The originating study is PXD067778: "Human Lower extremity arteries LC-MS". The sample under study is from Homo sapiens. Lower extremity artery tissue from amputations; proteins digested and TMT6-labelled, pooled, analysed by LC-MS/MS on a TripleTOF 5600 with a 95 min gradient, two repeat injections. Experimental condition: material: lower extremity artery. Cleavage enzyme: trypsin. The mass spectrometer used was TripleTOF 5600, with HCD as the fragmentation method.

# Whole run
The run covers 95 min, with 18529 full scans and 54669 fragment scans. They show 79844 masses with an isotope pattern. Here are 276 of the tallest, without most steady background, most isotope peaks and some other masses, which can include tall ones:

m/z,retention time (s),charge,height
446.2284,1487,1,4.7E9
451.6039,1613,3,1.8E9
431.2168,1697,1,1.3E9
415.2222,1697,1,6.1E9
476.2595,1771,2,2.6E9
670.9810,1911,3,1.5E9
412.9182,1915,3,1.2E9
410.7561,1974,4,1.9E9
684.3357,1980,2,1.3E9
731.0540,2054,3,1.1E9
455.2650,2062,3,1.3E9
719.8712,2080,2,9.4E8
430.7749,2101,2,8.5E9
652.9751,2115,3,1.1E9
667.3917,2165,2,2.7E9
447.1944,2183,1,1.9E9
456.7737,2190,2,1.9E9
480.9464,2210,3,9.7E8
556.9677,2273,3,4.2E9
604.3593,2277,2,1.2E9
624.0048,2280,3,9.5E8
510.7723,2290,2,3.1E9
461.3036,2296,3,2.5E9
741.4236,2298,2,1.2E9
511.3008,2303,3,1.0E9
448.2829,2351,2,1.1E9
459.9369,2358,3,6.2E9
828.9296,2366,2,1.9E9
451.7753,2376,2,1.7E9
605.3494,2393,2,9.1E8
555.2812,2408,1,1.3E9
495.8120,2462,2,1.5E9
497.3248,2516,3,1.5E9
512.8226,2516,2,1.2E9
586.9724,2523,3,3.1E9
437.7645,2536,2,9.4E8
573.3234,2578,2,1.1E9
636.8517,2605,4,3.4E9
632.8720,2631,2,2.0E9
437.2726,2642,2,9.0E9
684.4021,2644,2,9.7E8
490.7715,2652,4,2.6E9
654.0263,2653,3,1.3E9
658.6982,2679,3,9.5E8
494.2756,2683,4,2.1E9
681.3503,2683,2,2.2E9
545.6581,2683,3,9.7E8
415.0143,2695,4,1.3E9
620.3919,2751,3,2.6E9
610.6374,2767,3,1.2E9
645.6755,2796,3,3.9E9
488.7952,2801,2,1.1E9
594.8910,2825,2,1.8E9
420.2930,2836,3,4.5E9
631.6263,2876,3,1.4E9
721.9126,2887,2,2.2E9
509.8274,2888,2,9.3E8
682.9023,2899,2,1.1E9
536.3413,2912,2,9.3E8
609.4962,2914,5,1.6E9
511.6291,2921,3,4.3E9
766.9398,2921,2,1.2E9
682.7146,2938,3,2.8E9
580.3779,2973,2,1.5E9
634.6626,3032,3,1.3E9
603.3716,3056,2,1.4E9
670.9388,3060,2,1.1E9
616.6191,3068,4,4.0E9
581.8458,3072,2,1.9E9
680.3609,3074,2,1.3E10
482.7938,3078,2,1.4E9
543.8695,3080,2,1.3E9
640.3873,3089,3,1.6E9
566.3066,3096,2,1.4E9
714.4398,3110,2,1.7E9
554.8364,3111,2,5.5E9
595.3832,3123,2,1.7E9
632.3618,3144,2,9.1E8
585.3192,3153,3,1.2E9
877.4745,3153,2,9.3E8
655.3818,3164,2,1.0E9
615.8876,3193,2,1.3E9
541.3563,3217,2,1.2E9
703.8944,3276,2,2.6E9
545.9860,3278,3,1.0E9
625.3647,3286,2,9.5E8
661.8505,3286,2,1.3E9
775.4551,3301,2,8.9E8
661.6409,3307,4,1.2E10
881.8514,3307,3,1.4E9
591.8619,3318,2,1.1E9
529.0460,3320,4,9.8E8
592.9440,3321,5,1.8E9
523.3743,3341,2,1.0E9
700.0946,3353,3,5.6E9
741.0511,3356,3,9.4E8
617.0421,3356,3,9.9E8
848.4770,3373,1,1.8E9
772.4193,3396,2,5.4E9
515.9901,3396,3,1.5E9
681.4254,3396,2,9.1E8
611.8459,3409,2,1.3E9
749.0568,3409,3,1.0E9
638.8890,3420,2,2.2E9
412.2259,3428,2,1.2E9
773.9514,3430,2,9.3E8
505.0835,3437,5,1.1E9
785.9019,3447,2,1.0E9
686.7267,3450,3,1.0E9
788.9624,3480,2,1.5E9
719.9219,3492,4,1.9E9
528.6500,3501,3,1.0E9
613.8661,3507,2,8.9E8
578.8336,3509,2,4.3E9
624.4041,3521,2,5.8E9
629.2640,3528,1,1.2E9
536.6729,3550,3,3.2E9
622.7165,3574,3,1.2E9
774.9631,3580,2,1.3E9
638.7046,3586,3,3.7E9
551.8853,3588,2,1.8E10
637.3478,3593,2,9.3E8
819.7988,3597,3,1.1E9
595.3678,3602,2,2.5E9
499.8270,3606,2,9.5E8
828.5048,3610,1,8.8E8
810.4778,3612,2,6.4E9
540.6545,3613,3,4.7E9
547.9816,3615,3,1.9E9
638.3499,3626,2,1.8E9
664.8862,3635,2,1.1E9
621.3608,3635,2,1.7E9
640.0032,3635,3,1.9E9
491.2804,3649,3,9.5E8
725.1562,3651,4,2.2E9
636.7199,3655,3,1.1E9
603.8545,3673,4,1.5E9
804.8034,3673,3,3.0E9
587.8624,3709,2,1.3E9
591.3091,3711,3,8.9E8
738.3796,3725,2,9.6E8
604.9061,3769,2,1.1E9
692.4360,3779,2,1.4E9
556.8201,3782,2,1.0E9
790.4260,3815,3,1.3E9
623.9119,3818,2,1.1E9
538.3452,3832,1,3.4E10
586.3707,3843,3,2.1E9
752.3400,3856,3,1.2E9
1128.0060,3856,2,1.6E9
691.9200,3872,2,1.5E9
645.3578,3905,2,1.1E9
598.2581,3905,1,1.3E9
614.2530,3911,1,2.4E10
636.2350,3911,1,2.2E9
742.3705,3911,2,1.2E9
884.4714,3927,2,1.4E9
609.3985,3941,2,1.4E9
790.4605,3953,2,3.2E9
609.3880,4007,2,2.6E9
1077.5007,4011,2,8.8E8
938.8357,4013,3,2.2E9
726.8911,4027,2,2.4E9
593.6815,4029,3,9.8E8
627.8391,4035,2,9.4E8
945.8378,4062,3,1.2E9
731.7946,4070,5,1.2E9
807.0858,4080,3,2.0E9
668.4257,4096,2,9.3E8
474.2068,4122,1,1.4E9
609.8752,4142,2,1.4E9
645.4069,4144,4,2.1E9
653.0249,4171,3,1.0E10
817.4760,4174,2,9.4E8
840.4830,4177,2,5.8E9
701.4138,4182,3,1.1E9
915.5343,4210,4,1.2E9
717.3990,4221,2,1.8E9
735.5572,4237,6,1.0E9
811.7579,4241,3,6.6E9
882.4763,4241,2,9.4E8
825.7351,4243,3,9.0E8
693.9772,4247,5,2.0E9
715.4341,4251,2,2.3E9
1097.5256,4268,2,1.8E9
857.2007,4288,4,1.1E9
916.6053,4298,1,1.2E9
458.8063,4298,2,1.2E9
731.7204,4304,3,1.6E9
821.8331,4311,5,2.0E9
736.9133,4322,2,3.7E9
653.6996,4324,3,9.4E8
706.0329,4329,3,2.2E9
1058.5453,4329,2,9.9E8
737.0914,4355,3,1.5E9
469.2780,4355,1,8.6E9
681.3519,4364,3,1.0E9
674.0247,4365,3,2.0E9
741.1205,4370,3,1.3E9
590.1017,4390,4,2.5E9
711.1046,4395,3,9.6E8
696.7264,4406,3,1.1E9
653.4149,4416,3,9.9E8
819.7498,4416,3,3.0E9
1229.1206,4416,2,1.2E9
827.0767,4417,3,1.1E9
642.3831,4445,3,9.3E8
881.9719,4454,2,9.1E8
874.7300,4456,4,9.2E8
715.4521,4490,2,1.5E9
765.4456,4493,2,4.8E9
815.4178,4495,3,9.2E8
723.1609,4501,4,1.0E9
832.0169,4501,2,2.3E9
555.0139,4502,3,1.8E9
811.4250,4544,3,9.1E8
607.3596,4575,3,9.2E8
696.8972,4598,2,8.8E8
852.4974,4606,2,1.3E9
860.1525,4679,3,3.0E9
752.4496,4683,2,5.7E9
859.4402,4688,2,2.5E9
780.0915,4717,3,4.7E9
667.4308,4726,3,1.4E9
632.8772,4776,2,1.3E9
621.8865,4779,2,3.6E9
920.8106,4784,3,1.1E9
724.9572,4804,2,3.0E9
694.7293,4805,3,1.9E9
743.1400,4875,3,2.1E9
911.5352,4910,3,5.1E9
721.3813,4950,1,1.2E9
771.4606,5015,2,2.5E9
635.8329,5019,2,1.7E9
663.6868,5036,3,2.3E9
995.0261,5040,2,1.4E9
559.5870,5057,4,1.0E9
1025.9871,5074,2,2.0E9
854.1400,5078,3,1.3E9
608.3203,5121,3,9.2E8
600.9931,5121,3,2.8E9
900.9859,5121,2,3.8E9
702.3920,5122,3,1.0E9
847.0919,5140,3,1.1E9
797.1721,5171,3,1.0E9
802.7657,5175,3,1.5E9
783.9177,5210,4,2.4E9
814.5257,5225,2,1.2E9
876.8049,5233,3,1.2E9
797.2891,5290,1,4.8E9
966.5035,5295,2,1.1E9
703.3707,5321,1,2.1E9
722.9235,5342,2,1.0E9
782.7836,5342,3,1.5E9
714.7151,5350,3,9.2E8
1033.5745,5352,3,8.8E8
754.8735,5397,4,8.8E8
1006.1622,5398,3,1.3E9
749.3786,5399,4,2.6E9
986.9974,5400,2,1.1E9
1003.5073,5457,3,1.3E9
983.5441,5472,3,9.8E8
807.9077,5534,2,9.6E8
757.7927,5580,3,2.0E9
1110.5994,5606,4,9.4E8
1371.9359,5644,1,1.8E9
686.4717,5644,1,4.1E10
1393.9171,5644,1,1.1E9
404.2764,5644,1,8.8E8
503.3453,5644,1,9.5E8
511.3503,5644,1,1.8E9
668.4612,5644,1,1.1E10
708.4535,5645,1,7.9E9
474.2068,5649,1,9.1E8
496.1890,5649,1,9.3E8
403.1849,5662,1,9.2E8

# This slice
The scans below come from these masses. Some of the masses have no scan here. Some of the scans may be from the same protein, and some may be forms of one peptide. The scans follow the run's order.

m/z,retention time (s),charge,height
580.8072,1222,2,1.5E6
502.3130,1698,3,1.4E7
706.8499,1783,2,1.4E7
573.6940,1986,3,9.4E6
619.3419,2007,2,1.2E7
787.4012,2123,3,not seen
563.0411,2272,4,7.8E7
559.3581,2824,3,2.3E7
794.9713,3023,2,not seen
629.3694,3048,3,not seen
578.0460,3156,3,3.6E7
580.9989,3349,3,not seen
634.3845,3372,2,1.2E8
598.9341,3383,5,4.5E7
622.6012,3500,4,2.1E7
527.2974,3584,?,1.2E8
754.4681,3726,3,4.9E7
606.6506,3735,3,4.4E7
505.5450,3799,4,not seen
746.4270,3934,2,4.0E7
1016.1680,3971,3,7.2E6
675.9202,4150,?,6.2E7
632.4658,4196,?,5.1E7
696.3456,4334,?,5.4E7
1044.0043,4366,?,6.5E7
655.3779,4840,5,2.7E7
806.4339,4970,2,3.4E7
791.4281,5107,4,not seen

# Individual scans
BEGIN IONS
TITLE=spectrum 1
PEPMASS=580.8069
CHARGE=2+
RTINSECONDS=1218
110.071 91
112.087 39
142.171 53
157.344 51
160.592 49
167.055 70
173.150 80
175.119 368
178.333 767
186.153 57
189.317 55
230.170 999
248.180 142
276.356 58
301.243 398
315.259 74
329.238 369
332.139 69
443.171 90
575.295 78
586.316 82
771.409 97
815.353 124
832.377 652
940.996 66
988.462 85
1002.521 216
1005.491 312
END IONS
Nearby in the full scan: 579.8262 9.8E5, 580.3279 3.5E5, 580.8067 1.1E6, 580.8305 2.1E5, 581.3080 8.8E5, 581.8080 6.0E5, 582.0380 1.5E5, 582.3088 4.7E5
Potential peptides:
1. [+229.1629]-VPC[+57.0215]GQNTR [about even]
Protein: Titin (TTN, Q8WZ42), if the peptide is right
Matched peaks: Imm-R-NH3 (112.087), y1 (175.119), tag ion (230.170), a1 (301.243), b1 (329.238), internal PC[+57.0215]GQ (443.171), y5 (575.295), b3 (586.316), b5 (771.409), y7-NH3 (815.353), y7 (832.377)

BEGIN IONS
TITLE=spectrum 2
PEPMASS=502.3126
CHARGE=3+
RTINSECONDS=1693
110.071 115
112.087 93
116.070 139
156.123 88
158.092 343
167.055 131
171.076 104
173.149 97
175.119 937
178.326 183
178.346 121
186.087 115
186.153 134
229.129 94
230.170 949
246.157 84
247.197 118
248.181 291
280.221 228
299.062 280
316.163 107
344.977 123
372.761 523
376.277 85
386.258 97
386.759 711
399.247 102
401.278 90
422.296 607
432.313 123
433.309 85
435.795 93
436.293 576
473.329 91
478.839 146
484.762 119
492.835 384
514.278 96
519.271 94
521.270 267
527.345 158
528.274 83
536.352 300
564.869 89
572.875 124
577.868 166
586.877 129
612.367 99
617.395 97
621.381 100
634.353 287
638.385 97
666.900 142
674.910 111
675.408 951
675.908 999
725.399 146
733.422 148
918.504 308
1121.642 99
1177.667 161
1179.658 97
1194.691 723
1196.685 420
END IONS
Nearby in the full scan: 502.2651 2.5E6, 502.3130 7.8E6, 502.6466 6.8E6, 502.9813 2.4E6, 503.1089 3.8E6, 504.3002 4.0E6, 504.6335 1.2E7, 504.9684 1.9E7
Potential peptides:
1. [+229.1629]-K[+229.1629]GQVLSTSAR [almost certain]
Protein: Titin (TTN, Q8WZ42)
Matched peaks: Imm-R-NH3 (112.087), y1-NH3 (158.092), y1 (175.119), y2-NH3 (229.129), tag ion (230.170), y2 (246.157), y3-NH3 (316.163), b3²⁺ (386.759), b4²⁺ (436.293), b5²⁺ (492.835), y5 (521.270), b6-H2O²⁺ (527.345), b6²⁺ (536.352), b7-H2O²⁺ (577.868), b7²⁺ (586.877), b8-H2O²⁺ (621.381), y6 (634.353), y7 (733.422), y9 (918.504)

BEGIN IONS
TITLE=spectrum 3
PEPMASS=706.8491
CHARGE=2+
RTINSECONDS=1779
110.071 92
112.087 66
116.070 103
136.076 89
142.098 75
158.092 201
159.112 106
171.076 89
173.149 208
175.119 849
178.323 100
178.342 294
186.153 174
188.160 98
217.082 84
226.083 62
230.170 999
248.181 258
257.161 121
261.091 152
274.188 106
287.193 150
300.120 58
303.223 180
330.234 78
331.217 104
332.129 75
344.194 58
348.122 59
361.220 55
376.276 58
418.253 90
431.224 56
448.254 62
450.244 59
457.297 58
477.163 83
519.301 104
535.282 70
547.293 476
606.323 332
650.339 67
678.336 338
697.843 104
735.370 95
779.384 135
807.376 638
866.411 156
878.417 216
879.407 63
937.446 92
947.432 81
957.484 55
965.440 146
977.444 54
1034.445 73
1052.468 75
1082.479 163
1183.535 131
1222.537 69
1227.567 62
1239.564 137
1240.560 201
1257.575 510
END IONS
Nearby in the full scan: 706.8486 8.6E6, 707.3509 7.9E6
Potential peptides:
1. [+229.1629]-TSEMEASSSVR [almost certain]
Protein: Titin (TTN, Q8WZ42)
Matched peaks: Imm-R-NH3 (112.087), y1-NH3 (158.092), y1 (175.119), internal SE (217.082), tag ion (230.170), y2-NH3 (257.161), internal EM (261.091), y2 (274.188), a1 (303.223), b1 (331.217), internal MEA (332.129), y3-NH3 (344.194), internal SEM (348.122), y3 (361.220), b2 (418.253), y4-NH3 (431.224), y4 (448.254), internal SEME (477.163), a3 (519.301), y5 (535.282), b3 (547.293), y6 (606.323), a4 (650.339), b4 (678.336), prec-H2O²⁺ (697.843), y7 (735.370), a5 (779.384), b5 (807.376), y8 (866.411), b6 (878.417), a7 (937.446), b7-H2O (947.432), b7 (965.440), y9-H2O (977.444), b8 (1052.468), y10 (1082.479)

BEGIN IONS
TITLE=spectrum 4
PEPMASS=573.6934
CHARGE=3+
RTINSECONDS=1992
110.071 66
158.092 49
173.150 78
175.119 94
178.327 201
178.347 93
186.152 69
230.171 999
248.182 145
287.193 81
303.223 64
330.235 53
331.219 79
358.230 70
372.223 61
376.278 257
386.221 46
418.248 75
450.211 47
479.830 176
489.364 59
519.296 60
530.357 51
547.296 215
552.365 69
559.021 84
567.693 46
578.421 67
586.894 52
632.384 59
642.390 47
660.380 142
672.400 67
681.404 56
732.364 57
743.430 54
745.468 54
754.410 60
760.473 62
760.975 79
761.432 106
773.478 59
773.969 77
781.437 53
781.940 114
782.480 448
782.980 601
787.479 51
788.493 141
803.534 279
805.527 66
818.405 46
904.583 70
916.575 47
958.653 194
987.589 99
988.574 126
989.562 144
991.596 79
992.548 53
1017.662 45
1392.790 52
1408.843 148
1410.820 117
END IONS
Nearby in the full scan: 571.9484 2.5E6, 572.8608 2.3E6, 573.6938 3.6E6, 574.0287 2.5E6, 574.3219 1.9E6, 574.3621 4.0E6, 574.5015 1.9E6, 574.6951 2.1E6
Potential peptides:
1. [+229.1629]-TSEITPQK[+229.1629]K[+229.1629] [almost certain]
Protein: Titin (TTN, Q8WZ42)
Matched peaks: tag ion (230.171), a1 (303.223), b1 (331.219), y1 (376.278), b2 (418.248), y4²⁺ (479.830), a3 (519.296), y5²⁺ (530.357), b3 (547.296), prec-H2O³⁺ (567.693), y6²⁺ (586.894), a4 (632.384), b4 (660.380), b8²⁺ (672.400), b5-H2O (743.430), b5 (761.432), y4 (958.653)

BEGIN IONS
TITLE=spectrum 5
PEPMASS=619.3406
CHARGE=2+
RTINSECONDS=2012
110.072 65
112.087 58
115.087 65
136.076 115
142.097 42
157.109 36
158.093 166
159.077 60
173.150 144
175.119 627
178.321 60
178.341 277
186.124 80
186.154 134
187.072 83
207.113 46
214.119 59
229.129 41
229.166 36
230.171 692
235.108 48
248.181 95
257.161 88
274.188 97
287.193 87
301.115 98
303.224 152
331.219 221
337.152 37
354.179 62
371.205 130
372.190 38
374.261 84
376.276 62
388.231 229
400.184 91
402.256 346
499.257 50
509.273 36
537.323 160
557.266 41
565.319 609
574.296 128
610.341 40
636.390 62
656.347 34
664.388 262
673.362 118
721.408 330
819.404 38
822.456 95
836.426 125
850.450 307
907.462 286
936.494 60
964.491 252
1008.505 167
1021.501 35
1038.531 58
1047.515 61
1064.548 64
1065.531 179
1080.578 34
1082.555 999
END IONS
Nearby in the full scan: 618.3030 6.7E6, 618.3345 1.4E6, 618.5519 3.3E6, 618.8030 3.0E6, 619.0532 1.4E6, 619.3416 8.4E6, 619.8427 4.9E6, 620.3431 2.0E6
Potential peptides:
1. [+229.1629]-TAYVGENVR [almost certain]
Protein: Titin (TTN, Q8WZ42)
Matched peaks: Imm-R-NH3 (112.087), Imm-Y (136.076), y1-H2O (157.109), y1-NH3 (158.093), internal GE-CO (159.077), y1 (175.119), internal NV-CO (186.124), internal GE (187.072), internal AY-CO (207.113), internal NV (214.119), tag ion (230.171), internal AY (235.108), y2-NH3 (257.161), y2 (274.188), internal GEN (301.115), a1 (303.224), b1 (331.219), y3-NH3 (371.205), a2 (374.261), y3 (388.231), internal VGEN (400.184), b2 (402.256), a3 (537.323), y5-NH3 (557.266), b3 (565.319), y5 (574.296), prec-H2O²⁺ (610.341), a4 (636.390), b4 (664.388), y6 (673.362), b5 (721.408), y7-NH3 (819.404), a6 (822.456), y7 (836.426), b6 (850.450), y8 (907.462), a7 (936.494), b7 (964.491)

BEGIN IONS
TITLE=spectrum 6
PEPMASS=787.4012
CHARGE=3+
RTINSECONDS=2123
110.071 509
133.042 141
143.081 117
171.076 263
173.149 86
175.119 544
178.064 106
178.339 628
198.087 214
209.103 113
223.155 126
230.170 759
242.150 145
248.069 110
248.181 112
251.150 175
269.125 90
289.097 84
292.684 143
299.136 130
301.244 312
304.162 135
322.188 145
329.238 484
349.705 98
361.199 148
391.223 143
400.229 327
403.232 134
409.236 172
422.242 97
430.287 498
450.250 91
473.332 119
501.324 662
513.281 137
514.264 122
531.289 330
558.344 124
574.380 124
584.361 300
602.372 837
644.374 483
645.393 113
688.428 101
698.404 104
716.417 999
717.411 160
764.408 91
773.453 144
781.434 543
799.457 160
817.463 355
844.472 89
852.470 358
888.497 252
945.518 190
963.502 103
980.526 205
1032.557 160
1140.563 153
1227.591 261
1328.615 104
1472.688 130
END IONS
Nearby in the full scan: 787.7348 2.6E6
Potential peptides:
1. [+229.1629]-VTATNTAGSTSC[+57.0215]QAHLQVER [almost certain]
Protein: Titin (TTN, Q8WZ42)
Matched peaks: Imm-H (110.071), Imm-C(cam) (133.042), y1 (175.119), internal AH (209.103), internal HL-CO (223.155), tag ion (230.170), internal LQ (242.150), internal SC[+57.0215] (248.069), internal HL (251.150), internal C[+57.0215]Q (289.097), a1 (301.244), y2 (304.162), internal AHL (322.188), b1 (329.238), y6²⁺ (391.223), y3 (403.232), b2 (430.287), internal QAHL (450.250), a3 (473.332), b3 (501.324), y4-H2O (513.281), y4-NH3 (514.264), y4 (531.289), a4 (574.380), b4-H2O (584.361), b4 (602.372), y5 (644.374), b5-H2O (698.404), b5 (716.417), y6-NH3 (764.408), y6 (781.434), b6-H2O (799.457), b6 (817.463), y7 (852.470), b7 (888.497), b8 (945.518), y8-NH3 (963.502), y8 (980.526), b9 (1032.557), y9 (1140.563), y10 (1227.591), y13 (1472.688)

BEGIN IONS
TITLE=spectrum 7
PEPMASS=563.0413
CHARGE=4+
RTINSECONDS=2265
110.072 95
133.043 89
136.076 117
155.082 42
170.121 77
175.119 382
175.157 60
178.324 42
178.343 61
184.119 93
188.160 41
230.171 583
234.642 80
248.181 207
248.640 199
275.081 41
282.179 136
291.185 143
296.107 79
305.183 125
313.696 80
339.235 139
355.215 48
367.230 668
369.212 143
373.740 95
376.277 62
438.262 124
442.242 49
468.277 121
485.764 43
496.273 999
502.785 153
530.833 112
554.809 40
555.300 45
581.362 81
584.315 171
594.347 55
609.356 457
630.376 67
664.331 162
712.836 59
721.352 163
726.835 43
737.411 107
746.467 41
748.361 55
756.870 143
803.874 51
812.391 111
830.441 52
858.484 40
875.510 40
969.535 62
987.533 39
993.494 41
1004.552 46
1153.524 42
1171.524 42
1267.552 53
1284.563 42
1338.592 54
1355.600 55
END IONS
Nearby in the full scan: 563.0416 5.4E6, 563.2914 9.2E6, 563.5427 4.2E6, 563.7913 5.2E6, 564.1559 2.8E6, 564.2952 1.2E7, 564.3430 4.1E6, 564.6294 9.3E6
Potential peptides:
1. [+229.1629]-HELQANC[+57.0215]YEEVK[+229.1629]DR [almost certain]
Protein: Cofilin-1 (CFL1, P23528)
Matched peaks: Imm-H (110.072), Imm-C(cam) (133.043), Imm-Y (136.076), y1 (175.119), b1²⁺ (184.119), tag ion (230.171), b2²⁺ (248.640), internal NC[+57.0215] (275.081), b3²⁺ (305.183), a1 (339.235), b1 (367.230), b4²⁺ (369.212), y4²⁺ (373.740), y5²⁺ (438.262), a2 (468.277), b2 (496.273), y6²⁺ (502.785), a3 (581.362), y7²⁺ (584.315), b3 (609.356), y3-NH3 (630.376), y8²⁺ (664.331), y9-NH3²⁺ (712.836), y9²⁺ (721.352), b4 (737.411), y4 (746.467), y10-NH3²⁺ (748.361), y10²⁺ (756.870), y11-NH3²⁺ (812.391), y5-NH3 (858.484), y5 (875.510), y6-NH3 (987.533), y6 (1004.552)

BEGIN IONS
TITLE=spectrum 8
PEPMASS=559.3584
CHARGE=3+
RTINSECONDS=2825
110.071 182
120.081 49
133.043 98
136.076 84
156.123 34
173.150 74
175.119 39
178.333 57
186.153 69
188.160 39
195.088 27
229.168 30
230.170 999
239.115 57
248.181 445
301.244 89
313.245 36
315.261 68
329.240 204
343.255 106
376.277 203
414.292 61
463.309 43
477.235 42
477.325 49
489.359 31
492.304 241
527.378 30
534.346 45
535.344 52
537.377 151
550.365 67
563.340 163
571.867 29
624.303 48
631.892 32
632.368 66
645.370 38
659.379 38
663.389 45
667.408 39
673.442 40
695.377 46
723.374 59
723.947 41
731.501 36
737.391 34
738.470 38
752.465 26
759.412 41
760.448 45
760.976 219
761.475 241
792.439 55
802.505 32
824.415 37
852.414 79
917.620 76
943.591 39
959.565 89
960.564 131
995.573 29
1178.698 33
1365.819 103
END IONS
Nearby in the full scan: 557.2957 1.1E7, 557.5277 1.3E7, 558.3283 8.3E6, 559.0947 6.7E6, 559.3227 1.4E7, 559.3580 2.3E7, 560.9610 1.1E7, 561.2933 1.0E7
Potential peptides:
1. [+229.1629]-LALK[+229.1629]EEASK[+229.1629] [almost certain]
Protein: Titin (TTN, Q8WZ42)
Matched peaks: tag ion (230.170), a1 (315.261), b1 (343.255), y1 (376.277), b2 (414.292), y2 (463.309), b3 (527.378), y3 (534.346), b6²⁺ (571.867), y7²⁺ (631.892), y4 (663.389), y8²⁺ (667.408), y5 (792.439)

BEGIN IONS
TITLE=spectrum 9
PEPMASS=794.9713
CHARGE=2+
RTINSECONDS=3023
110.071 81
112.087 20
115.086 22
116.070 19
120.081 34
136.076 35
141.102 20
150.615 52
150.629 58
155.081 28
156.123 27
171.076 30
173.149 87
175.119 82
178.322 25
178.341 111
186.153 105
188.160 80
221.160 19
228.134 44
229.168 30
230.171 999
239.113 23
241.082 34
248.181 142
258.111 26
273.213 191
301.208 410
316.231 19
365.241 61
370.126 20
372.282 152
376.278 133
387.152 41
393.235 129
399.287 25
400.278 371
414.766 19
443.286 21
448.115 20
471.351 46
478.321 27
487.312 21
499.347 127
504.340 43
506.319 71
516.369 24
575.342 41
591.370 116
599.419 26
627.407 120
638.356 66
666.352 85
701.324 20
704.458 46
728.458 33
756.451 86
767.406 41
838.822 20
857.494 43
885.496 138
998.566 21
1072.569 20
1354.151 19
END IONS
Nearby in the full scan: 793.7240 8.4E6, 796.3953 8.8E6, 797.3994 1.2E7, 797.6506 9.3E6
Potential peptides:
1. [+229.1629]-AVVQEEISQK[+229.1629] [almost certain]
Protein: Titin (TTN, Q8WZ42)
Matched peaks: tag ion (230.171), a1 (273.213), b1 (301.208), a2 (372.282), y1 (376.278), internal QEE (387.152), b2 (400.278), a3 (471.351), y2-NH3 (487.312), b3 (499.347), y2 (504.340), y3 (591.370), b4 (627.407), y4 (704.458), a5 (728.458), b5 (756.451), a6 (857.494), b6 (885.496)

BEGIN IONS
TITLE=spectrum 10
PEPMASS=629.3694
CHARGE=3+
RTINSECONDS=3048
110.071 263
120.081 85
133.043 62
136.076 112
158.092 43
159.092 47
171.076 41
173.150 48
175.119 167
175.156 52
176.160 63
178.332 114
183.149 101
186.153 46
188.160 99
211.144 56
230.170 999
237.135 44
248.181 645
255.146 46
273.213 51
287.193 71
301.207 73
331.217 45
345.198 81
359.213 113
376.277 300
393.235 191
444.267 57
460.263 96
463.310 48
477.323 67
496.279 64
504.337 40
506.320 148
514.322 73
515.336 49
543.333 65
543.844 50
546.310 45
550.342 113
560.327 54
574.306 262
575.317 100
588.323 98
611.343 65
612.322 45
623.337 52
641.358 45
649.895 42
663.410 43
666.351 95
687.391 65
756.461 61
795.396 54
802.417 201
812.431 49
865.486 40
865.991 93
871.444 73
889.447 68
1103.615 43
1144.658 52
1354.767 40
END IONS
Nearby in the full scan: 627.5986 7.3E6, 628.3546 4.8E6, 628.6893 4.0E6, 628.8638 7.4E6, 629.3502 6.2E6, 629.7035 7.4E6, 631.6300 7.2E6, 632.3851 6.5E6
Potential peptides:
1. [+229.1629]-ATGEPRPTAIWTK[+229.1629] [highly likely]
Protein: Titin (TTN, Q8WZ42)
Matched peaks: Imm-W (159.092), tag ion (230.170), a1 (273.213), b1 (301.207), y1 (376.277), y2 (477.323), a4 (560.327), b4 (588.323), y9²⁺ (649.895), y3 (663.410)

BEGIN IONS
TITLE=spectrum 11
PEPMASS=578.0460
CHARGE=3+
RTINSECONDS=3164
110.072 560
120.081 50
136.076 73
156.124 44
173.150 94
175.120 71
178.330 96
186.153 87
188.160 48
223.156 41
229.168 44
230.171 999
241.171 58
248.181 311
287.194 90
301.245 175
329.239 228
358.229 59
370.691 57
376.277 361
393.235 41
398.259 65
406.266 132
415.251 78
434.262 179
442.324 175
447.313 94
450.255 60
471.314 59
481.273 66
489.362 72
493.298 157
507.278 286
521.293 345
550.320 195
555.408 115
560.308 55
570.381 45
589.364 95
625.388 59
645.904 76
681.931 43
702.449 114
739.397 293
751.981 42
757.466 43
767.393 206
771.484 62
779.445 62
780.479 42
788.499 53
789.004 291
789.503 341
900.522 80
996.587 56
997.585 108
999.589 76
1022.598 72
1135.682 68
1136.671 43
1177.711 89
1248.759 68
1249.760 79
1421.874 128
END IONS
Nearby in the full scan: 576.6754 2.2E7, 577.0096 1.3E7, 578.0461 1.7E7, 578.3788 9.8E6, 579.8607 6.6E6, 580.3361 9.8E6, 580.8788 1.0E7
Potential peptides:
1. [+229.1629]-VLISEEVK[+229.1629]K[+229.1629] [almost certain]
Protein: Titin (TTN, Q8WZ42)
Matched peaks: tag ion (230.171), a1 (301.245), b1 (329.239), y1 (376.277), b2 (442.324), b3 (555.408), y6²⁺ (589.364), y7²⁺ (645.904), y8²⁺ (702.449), b5 (771.484), b6 (900.522), b7 (999.589), y6 (1177.711)

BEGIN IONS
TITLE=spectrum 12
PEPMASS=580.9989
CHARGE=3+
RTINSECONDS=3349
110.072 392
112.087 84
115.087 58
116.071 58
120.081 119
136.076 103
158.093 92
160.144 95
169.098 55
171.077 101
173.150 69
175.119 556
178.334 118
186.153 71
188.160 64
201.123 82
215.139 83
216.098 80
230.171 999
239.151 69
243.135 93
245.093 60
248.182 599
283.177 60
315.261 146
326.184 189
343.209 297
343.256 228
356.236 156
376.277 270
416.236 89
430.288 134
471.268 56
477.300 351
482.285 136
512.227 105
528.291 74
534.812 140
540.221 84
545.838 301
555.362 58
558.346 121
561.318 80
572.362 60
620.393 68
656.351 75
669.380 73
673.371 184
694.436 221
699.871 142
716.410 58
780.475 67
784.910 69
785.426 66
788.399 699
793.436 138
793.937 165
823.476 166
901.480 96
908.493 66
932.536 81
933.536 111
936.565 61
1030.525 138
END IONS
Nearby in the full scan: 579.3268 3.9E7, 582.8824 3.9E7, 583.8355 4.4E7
Potential peptides:
1. [+229.1629]-LSQDDLEIVRPAR [almost certain]
Protein: Titin (TTN, Q8WZ42)
Matched peaks: Imm-R-NH3 (112.087), y1-NH3 (158.093), internal PA (169.098), y1 (175.119), internal LE-CO (215.139), internal SQ (216.098), tag ion (230.171), internal LE (243.135), a1 (315.261), y3-NH3 (326.184), y3 (343.209), b1 (343.256), y6²⁺ (356.236), b2 (430.288), y8²⁺ (477.300), y4-NH3 (482.285), y9²⁺ (534.812), b3 (558.346), y11²⁺ (656.351), b4 (673.371), y6-NH3 (694.436), y12²⁺ (699.871), b5 (788.399), y7-NH3 (823.476), b6 (901.480), y8-NH3 (936.565), b7 (1030.525)

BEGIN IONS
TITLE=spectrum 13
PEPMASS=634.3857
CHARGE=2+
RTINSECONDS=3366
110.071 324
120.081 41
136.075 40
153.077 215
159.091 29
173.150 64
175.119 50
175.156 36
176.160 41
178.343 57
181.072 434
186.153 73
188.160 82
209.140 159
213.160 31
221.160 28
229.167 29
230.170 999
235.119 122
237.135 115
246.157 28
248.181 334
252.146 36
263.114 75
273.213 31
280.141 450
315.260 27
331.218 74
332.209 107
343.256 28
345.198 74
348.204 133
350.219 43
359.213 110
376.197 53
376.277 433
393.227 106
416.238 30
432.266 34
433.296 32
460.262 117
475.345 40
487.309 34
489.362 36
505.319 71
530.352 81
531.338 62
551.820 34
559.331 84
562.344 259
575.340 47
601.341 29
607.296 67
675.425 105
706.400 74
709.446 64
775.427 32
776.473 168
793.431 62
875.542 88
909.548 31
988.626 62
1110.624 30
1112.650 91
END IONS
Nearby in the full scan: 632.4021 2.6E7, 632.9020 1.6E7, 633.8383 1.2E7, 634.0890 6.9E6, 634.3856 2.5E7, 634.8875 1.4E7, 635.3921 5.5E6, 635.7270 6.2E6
Potential peptides:
1. [+229.1629]-ETVFSVK[+229.1629] [almost certain]
Protein: Titin (TTN, Q8WZ42)
Matched peaks: Imm-F (120.081), tag ion (230.170), a1 (331.218), b1 (359.213), y1 (376.277), a2 (432.266), b2 (460.262), y2 (475.345), a3 (531.338), b3 (559.331), b4 (706.400), y4 (709.446), b5-H2O (775.427), b5 (793.431)

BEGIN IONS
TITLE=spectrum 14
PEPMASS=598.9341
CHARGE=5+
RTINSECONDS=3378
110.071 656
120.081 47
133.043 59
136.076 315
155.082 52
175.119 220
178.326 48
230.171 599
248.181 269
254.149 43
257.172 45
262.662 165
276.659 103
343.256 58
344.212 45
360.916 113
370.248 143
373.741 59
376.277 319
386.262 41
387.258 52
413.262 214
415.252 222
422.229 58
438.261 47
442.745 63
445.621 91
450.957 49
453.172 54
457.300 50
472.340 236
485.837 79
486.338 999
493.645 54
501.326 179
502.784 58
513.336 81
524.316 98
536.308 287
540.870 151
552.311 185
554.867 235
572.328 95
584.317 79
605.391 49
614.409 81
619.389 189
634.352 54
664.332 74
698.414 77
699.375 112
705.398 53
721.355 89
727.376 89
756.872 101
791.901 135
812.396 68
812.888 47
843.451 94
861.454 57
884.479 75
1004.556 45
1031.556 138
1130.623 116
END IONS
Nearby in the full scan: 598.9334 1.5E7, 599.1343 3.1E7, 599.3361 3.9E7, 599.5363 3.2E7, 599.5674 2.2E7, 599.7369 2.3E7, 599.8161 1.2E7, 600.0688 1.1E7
Compared with scan 7, this peptide measures about 741.50 Da heavier. The peaks in common include that scan's y4²⁺, y5²⁺, y6, y6²⁺, y7²⁺, y8²⁺, y9²⁺ and y10²⁺. Shifted by that mass, divided by the ion's charge: that scan's b1²⁺ to 554.867 (b6²⁺ here), b2²⁺ to 619.389 (b7²⁺ here).
Potential peptides:
1. [+229.1629]-LTGIK[+229.1629]HELQANC[+57.0215]YEEVK[+229.1629]DR [almost certain]
Protein: Cofilin-1 (CFL1, P23528)
Matched peaks: Imm-H (110.071), Imm-C(cam) (133.043), Imm-Y (136.076), y1 (175.119), tag ion (230.171), b1 (343.256), b6³⁺ (370.248), y4²⁺ (373.741), b7³⁺ (413.262), y5²⁺ (438.261), b8³⁺ (450.957), b5²⁺ (486.338), b9³⁺ (493.645), b3 (501.326), y6²⁺ (502.784), b6²⁺ (554.867), y7²⁺ (584.317), b4 (614.409), b7²⁺ (619.389), y8²⁺ (664.332), y9²⁺ (721.355), y10²⁺ (756.872), y11-NH3²⁺ (812.396), y6 (1004.556)

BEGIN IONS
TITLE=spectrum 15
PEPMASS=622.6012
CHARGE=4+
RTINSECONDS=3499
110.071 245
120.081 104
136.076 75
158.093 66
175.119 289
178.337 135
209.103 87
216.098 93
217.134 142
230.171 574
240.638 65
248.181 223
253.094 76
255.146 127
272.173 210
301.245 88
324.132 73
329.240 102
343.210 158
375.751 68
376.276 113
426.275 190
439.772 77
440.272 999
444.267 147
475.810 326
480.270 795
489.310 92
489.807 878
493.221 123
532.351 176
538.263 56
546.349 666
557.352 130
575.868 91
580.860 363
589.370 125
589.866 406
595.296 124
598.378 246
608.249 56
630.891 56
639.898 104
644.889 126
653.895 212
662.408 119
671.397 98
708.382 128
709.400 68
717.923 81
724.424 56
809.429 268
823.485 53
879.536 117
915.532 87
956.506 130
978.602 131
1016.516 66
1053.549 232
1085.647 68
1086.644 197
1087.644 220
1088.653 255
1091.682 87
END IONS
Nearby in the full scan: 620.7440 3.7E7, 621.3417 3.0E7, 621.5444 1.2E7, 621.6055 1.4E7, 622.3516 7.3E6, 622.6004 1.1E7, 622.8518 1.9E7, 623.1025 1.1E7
Potential peptides:
1. [+229.1629]-K[+229.1629]YEVLSQQPFTLDHAPR [almost certain]
Protein: Titin (TTN, Q8WZ42)
Matched peaks: Imm-H (110.071), Imm-F (120.081), Imm-Y (136.076), y1-NH3 (158.093), y1 (175.119), internal HA (209.103), internal SQ (216.098), tag ion (230.171), y4²⁺ (240.638), internal DH (253.094), y2-NH3 (255.146), y2 (272.173), internal DHA (324.132), y3 (343.210), b2²⁺ (375.751), b3²⁺ (440.272), y4 (480.270), b4²⁺ (489.807), b5²⁺ (546.349), b6-H2O²⁺ (580.860), b6²⁺ (589.866), y5 (595.296), b7-H2O²⁺ (644.889), b7²⁺ (653.895), y6 (708.382), b8²⁺ (717.923), y7 (809.429), b3 (879.536), y8 (956.506), b4 (978.602), y9 (1053.549), b5 (1091.682)

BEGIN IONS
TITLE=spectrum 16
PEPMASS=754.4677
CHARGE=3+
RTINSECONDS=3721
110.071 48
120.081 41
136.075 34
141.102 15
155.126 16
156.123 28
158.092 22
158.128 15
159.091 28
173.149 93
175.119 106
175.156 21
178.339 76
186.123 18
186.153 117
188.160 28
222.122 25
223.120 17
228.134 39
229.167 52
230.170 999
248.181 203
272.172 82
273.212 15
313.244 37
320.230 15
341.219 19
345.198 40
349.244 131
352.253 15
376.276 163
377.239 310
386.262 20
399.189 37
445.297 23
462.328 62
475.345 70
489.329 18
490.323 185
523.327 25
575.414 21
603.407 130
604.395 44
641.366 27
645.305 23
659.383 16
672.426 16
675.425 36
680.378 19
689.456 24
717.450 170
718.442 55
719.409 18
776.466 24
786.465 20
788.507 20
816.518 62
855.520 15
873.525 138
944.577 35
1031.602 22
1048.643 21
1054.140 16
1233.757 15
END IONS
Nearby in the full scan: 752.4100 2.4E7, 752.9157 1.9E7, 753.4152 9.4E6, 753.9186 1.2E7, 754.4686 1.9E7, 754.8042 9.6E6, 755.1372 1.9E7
Potential peptides:
1. [+229.1629]-FILNVQSK[+229.1629]PTAEVK[+229.1629] [almost certain]
Protein: Titin (TTN, Q8WZ42)
Matched peaks: Imm-F (120.081), tag ion (230.170), internal ILN (341.219), a1 (349.244), y1 (376.276), b1 (377.239), internal PTAE (399.189), a2 (462.328), y2 (475.345), b2 (490.323), a3 (575.414), b3 (603.407), internal VQSK[+229.1629] (672.426), y4 (675.425), a4 (689.456), b4 (717.450), y5 (776.466), b5 (816.518), y6-H2O (855.520), y6 (873.525), b6 (944.577), b7 (1031.602)

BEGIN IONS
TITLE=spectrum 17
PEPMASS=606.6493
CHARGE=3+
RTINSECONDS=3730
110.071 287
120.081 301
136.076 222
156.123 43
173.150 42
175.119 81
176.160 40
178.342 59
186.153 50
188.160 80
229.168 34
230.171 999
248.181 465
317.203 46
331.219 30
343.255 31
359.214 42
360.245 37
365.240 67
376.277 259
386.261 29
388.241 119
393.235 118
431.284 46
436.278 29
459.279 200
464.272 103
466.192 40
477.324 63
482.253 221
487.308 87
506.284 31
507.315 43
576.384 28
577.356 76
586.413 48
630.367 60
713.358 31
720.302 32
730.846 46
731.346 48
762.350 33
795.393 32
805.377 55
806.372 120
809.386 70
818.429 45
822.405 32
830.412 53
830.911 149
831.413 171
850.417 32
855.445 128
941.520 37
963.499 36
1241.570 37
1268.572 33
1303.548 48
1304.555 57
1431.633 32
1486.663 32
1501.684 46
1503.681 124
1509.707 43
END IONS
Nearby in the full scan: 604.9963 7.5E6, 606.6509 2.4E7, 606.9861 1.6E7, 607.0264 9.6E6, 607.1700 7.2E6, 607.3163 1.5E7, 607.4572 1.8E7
Potential peptides:
1. [+229.1629]-YALYDATYETK[+229.1629] + a sodium ion in place of a proton (+21.982 Da) (site open) [highly likely]
Protein: Cofilin-1 (CFL1, P23528) (or a close relative)
Matched peaks: Imm-Y (136.076), tag ion (230.171), a1 (365.240), y1 (376.277), b1 (393.235), a2 (436.278), b2 (464.272), y2 (477.324), y6²⁺ (482.253), b3 (577.356), y10²⁺ (713.358), b5 (855.445), y6 (963.499)

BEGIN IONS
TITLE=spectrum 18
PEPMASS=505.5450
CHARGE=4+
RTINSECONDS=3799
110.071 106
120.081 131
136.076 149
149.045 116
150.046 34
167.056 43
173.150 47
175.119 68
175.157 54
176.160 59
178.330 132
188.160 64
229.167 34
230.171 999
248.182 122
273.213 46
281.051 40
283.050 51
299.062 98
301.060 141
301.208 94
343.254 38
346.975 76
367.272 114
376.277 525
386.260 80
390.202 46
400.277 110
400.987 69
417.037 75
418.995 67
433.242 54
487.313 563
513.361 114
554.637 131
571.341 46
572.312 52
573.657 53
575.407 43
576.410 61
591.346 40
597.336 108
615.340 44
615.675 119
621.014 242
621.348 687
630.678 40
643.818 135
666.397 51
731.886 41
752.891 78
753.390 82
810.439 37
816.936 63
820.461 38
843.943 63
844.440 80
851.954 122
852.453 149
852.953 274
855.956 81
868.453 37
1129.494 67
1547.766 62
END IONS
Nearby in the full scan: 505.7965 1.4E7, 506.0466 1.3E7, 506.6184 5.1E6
Potential peptides:
1. [+229.1629]-AVLFC[+57.0215]LSEDK[+229.1629]K[+229.1629] plus a sodium ion in place of a proton (+21.982 Da), site not determined [highly likely]
Protein: Cofilin-1 (CFL1, P23528)
Matched peaks: Imm-F (120.081), tag ion (230.171), a1 (273.213), b1 (301.208), y2²⁺ (367.272), y1 (376.277), b2 (400.277), b3 (513.361), y10³⁺ (573.657), y6-H2O²⁺ (591.346), b5 (820.461)

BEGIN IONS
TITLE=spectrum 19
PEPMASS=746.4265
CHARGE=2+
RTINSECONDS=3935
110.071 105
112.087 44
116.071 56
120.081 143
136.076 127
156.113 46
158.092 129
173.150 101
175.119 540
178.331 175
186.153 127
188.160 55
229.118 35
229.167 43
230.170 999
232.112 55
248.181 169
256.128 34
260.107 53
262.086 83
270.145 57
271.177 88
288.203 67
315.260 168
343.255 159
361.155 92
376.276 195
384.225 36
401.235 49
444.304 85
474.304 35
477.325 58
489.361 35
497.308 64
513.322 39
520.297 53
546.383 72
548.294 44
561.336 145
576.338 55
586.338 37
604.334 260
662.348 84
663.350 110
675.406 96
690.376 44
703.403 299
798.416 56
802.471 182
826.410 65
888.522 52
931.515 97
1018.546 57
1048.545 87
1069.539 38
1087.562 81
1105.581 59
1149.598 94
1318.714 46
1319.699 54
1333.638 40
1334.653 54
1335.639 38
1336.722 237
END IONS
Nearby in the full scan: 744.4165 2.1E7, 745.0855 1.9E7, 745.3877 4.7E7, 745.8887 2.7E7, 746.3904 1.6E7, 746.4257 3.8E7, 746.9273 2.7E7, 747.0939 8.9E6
Potential peptides:
1. [+229.1629]-LTC[+57.0215]VVESSVLR [almost certain]
Protein: Titin (TTN, Q8WZ42)
Matched peaks: Imm-R-NH3 (112.087), y1-NH3 (158.092), y1 (175.119), tag ion (230.170), y2-NH3 (271.177), y2 (288.203), a1 (315.260), b1 (343.255), internal TC[+57.0215]V (361.155), b2 (444.304), y4 (474.304), y5 (561.336), a3 (576.338), b3 (604.334), a4 (675.406), y6 (690.376), b4 (703.403), b5 (802.471), y8 (888.522), b6 (931.515), b7 (1018.546), y9 (1048.545), b8-H2O (1087.562), b8 (1105.581), y10 (1149.598)

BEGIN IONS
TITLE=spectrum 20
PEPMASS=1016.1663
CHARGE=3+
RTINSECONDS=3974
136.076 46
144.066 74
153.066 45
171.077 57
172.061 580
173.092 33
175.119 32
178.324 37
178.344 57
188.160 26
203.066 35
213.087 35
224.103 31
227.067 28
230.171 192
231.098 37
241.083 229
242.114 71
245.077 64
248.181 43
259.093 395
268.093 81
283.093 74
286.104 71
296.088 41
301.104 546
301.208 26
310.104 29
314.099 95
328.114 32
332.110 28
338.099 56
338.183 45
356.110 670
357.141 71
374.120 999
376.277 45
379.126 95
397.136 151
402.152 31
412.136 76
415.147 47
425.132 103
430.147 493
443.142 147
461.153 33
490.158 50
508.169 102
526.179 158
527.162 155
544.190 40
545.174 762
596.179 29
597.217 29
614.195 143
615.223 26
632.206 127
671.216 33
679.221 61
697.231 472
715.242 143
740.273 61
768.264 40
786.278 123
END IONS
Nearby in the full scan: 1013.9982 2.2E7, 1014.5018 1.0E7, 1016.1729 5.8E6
Potential peptides:
1. [+229.1629]-INNLTESDQGEYVC[+57.0215]EISGEGGTSK[+229.1629] via the M+1 peak [about even]
2. [+229.1629]-WSLWSTWAPC[+57.0215]SVTC[+57.0215]SEGSQLRYR [less likely]
Different peptides fit this precursor.
Protein: Titin (TTN, Q8WZ42), if the peptide is right
Matched peaks, taking the likeliest candidate: Imm-Y (136.076), tag ion (230.171), y1 (376.277)

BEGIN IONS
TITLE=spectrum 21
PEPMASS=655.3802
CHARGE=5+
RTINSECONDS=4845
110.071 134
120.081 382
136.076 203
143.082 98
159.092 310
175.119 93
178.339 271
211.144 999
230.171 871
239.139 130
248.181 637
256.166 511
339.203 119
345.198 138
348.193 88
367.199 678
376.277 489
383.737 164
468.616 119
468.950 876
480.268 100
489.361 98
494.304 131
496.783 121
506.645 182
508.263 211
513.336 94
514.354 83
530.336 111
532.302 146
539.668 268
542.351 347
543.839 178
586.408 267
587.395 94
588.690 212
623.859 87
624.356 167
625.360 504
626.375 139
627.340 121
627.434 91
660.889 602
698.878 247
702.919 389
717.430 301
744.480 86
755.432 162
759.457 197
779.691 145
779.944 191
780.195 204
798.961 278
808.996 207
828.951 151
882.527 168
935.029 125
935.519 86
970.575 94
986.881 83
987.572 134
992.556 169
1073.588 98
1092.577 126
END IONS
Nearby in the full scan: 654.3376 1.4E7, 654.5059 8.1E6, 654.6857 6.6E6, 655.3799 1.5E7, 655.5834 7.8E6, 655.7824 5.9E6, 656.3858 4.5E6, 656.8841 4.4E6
Potential peptides:
1. [+229.1629]-ESK[+229.1629]K[+229.1629]EDLVFIFWAPESAPLK[+229.1629], carrying a sodium ion in place of a proton (+21.982 Da) at an undetermined site [highly likely]
Protein: Cofilin-1 (CFL1, P23528) (or a close relative)
Matched peaks: Imm-F (120.081), Imm-W (159.092), tag ion (230.171), y1 (376.277), b6³⁺ (468.950), y2 (489.361), y7²⁺ (496.783), b7³⁺ (506.645), y8²⁺ (532.302), b8³⁺ (539.668), y3 (586.408), b9³⁺ (588.690), b10³⁺ (626.375), y10²⁺ (698.878), b6²⁺ (702.919), y5 (744.480), b7²⁺ (759.457), b8²⁺ (808.996), y12²⁺ (828.951), b9²⁺ (882.527), y14²⁺ (935.029), y7 (992.556)

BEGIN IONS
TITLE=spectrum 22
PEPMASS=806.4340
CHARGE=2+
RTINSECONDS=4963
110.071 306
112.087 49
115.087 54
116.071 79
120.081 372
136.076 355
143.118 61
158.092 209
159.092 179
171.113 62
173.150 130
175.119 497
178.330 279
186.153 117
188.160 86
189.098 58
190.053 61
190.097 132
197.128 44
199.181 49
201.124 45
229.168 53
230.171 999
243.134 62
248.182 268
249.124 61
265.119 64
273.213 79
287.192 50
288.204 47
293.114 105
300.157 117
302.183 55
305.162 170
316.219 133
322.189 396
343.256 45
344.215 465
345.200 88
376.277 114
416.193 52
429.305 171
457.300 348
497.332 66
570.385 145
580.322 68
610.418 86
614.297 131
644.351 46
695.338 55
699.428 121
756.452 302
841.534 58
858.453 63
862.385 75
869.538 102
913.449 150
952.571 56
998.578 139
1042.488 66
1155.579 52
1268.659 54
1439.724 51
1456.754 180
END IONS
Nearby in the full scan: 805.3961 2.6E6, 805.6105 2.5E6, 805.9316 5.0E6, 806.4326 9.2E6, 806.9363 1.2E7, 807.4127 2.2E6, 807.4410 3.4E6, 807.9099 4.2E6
Potential peptides:
1. [+229.1629]-NLIEGLEYEFR [almost certain]
Protein: Titin (TTN, Q8WZ42)
Matched peaks: Imm-R-NH3 (112.087), Imm-F (120.081), Imm-Y (136.076), internal GL-CO (143.118), y1-NH3 (158.092), internal GL (171.113), y1 (175.119), tag ion (230.171), internal IE (243.134), internal EY-CO (265.119), internal EY (293.114), internal IEG (300.157), y2-NH3 (305.162), a1 (316.219), y2 (322.189), b1 (344.215), a2 (429.305), b2 (457.300), b3 (570.385), y4 (614.297), b4 (699.428), b5 (756.452), a6 (841.534), b6 (869.538), y7 (913.449), b7 (998.578), y8 (1042.488), y9 (1155.579), y10 (1268.659)

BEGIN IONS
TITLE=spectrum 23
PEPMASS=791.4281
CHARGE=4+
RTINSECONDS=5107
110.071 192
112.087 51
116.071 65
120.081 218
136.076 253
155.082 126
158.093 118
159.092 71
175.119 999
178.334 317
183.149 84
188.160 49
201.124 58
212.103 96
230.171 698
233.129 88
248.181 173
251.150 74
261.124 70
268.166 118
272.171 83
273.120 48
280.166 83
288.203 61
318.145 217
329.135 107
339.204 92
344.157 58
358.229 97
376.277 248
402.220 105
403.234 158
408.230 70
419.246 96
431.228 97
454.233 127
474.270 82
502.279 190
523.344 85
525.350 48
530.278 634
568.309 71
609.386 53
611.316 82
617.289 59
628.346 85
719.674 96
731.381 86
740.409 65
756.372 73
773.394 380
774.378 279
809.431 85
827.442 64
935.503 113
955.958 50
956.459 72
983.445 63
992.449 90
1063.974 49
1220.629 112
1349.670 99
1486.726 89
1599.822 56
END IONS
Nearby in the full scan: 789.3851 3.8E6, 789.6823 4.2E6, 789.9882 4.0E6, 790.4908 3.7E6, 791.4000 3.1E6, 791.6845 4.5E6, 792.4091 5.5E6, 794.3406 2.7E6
Potential peptides:
1. [+229.1629]-DGQPLSLGPNIEIIHEGLDYYALHIR [highly likely]
Protein: Titin (TTN, Q8WZ42)
Matched peaks: Imm-H (110.071), Imm-R-NH3 (112.087), Imm-Y (136.076), y1-NH3 (158.093), y1 (175.119), tag ion (230.171), internal LGP (268.166), y2 (288.203), internal QPL (339.204), b2 (402.220), y3-NH3 (408.230), a3 (502.279), b3 (530.278), y5 (609.386), b5 (740.409), b6-H2O (809.431), b6 (827.442), y7 (935.503), y10 (1220.629), y11 (1349.670), y12 (1486.726), y13 (1599.822)

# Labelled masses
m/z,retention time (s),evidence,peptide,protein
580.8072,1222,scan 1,[+229.1629]-VPC[+57.0215]GQNTR (uncertain),"TTN, if the peptide is right"
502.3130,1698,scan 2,[+229.1629]-K[+229.1629]GQVLSTSAR,TTN
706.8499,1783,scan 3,[+229.1629]-TSEMEASSSVR,TTN
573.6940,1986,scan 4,[+229.1629]-TSEITPQK[+229.1629]K[+229.1629],TTN
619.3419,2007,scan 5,[+229.1629]-TAYVGENVR,TTN
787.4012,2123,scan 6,[+229.1629]-VTATNTAGSTSC[+57.0215]QAHLQVER,TTN
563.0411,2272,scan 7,[+229.1629]-HELQANC[+57.0215]YEEVK[+229.1629]DR,CFL1
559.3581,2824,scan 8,[+229.1629]-LALK[+229.1629]EEASK[+229.1629],TTN
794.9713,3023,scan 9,[+229.1629]-AVVQEEISQK[+229.1629],TTN
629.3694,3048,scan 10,[+229.1629]-ATGEPRPTAIWTK[+229.1629],TTN
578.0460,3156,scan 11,[+229.1629]-VLISEEVK[+229.1629]K[+229.1629],TTN
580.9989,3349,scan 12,[+229.1629]-LSQDDLEIVRPAR,TTN
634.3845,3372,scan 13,[+229.1629]-ETVFSVK[+229.1629],TTN
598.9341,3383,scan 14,[+229.1629]-LTGIK[+229.1629]HELQANC[+57.0215]YEEVK[+229.1629]DR,CFL1
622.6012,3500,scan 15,[+229.1629]-K[+229.1629]YEVLSQQPFTLDHAPR,TTN
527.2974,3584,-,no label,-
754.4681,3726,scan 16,[+229.1629]-FILNVQSK[+229.1629]PTAEVK[+229.1629],TTN
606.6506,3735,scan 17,[+229.1629]-YALYDATYETK[+229.1629] with a sodium ion in place of a proton (+21.982 Da); the site is not settled,CFL1 (or a close relative)
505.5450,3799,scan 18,"[+229.1629]-AVLFC[+57.0215]LSEDK[+229.1629]K[+229.1629] and a sodium ion in place of a proton (+21.982 Da), position not fixed by the fragments",CFL1
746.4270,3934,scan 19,[+229.1629]-LTC[+57.0215]VVESSVLR,TTN
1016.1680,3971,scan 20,[+229.1629]-INNLTESDQGEYVC[+57.0215]EISGEGGTSK[+229.1629] via the M+1 peak (uncertain),"TTN, if the peptide is right"
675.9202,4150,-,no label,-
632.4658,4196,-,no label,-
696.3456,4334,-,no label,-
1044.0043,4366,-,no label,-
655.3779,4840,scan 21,"[+229.1629]-ESK[+229.1629]K[+229.1629]EDLVFIFWAPESAPLK[+229.1629], carrying a sodium ion in place of a proton (+21.982 Da) at an undetermined site",CFL1 (or a close relative)
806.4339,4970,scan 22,[+229.1629]-NLIEGLEYEFR,TTN
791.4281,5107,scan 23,[+229.1629]-DGQPLSLGPNIEIIHEGLDYYALHIR,TTN

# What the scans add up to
- Scans 2, 3, 4, 5, 6, 8, 9, 10, 11, 12, 13, 15, 16, 19, 22 and 23: 16 peptides of Titin (TTN, Q8WZ42). These scans cover residues 31808-31825, 32627-32635, 32758-32783, 32795-32814, 32983-32995, 33286-33302, 33320-33333, 33429-33439, 33524-33533, 33662-33672, 33802-33814, 33884-33902 and 33920-33937 of its 34350 residues. Scans 1 and 20 may belong here too.
- Scans 7, 14, 17, 18 and 21: 5 peptides of Cofilin-1 (CFL1, P23528). These scans cover residues 35-45, 82-112 and 128-146 of its 166 residues. 2 of the peptides could also come from a close relative.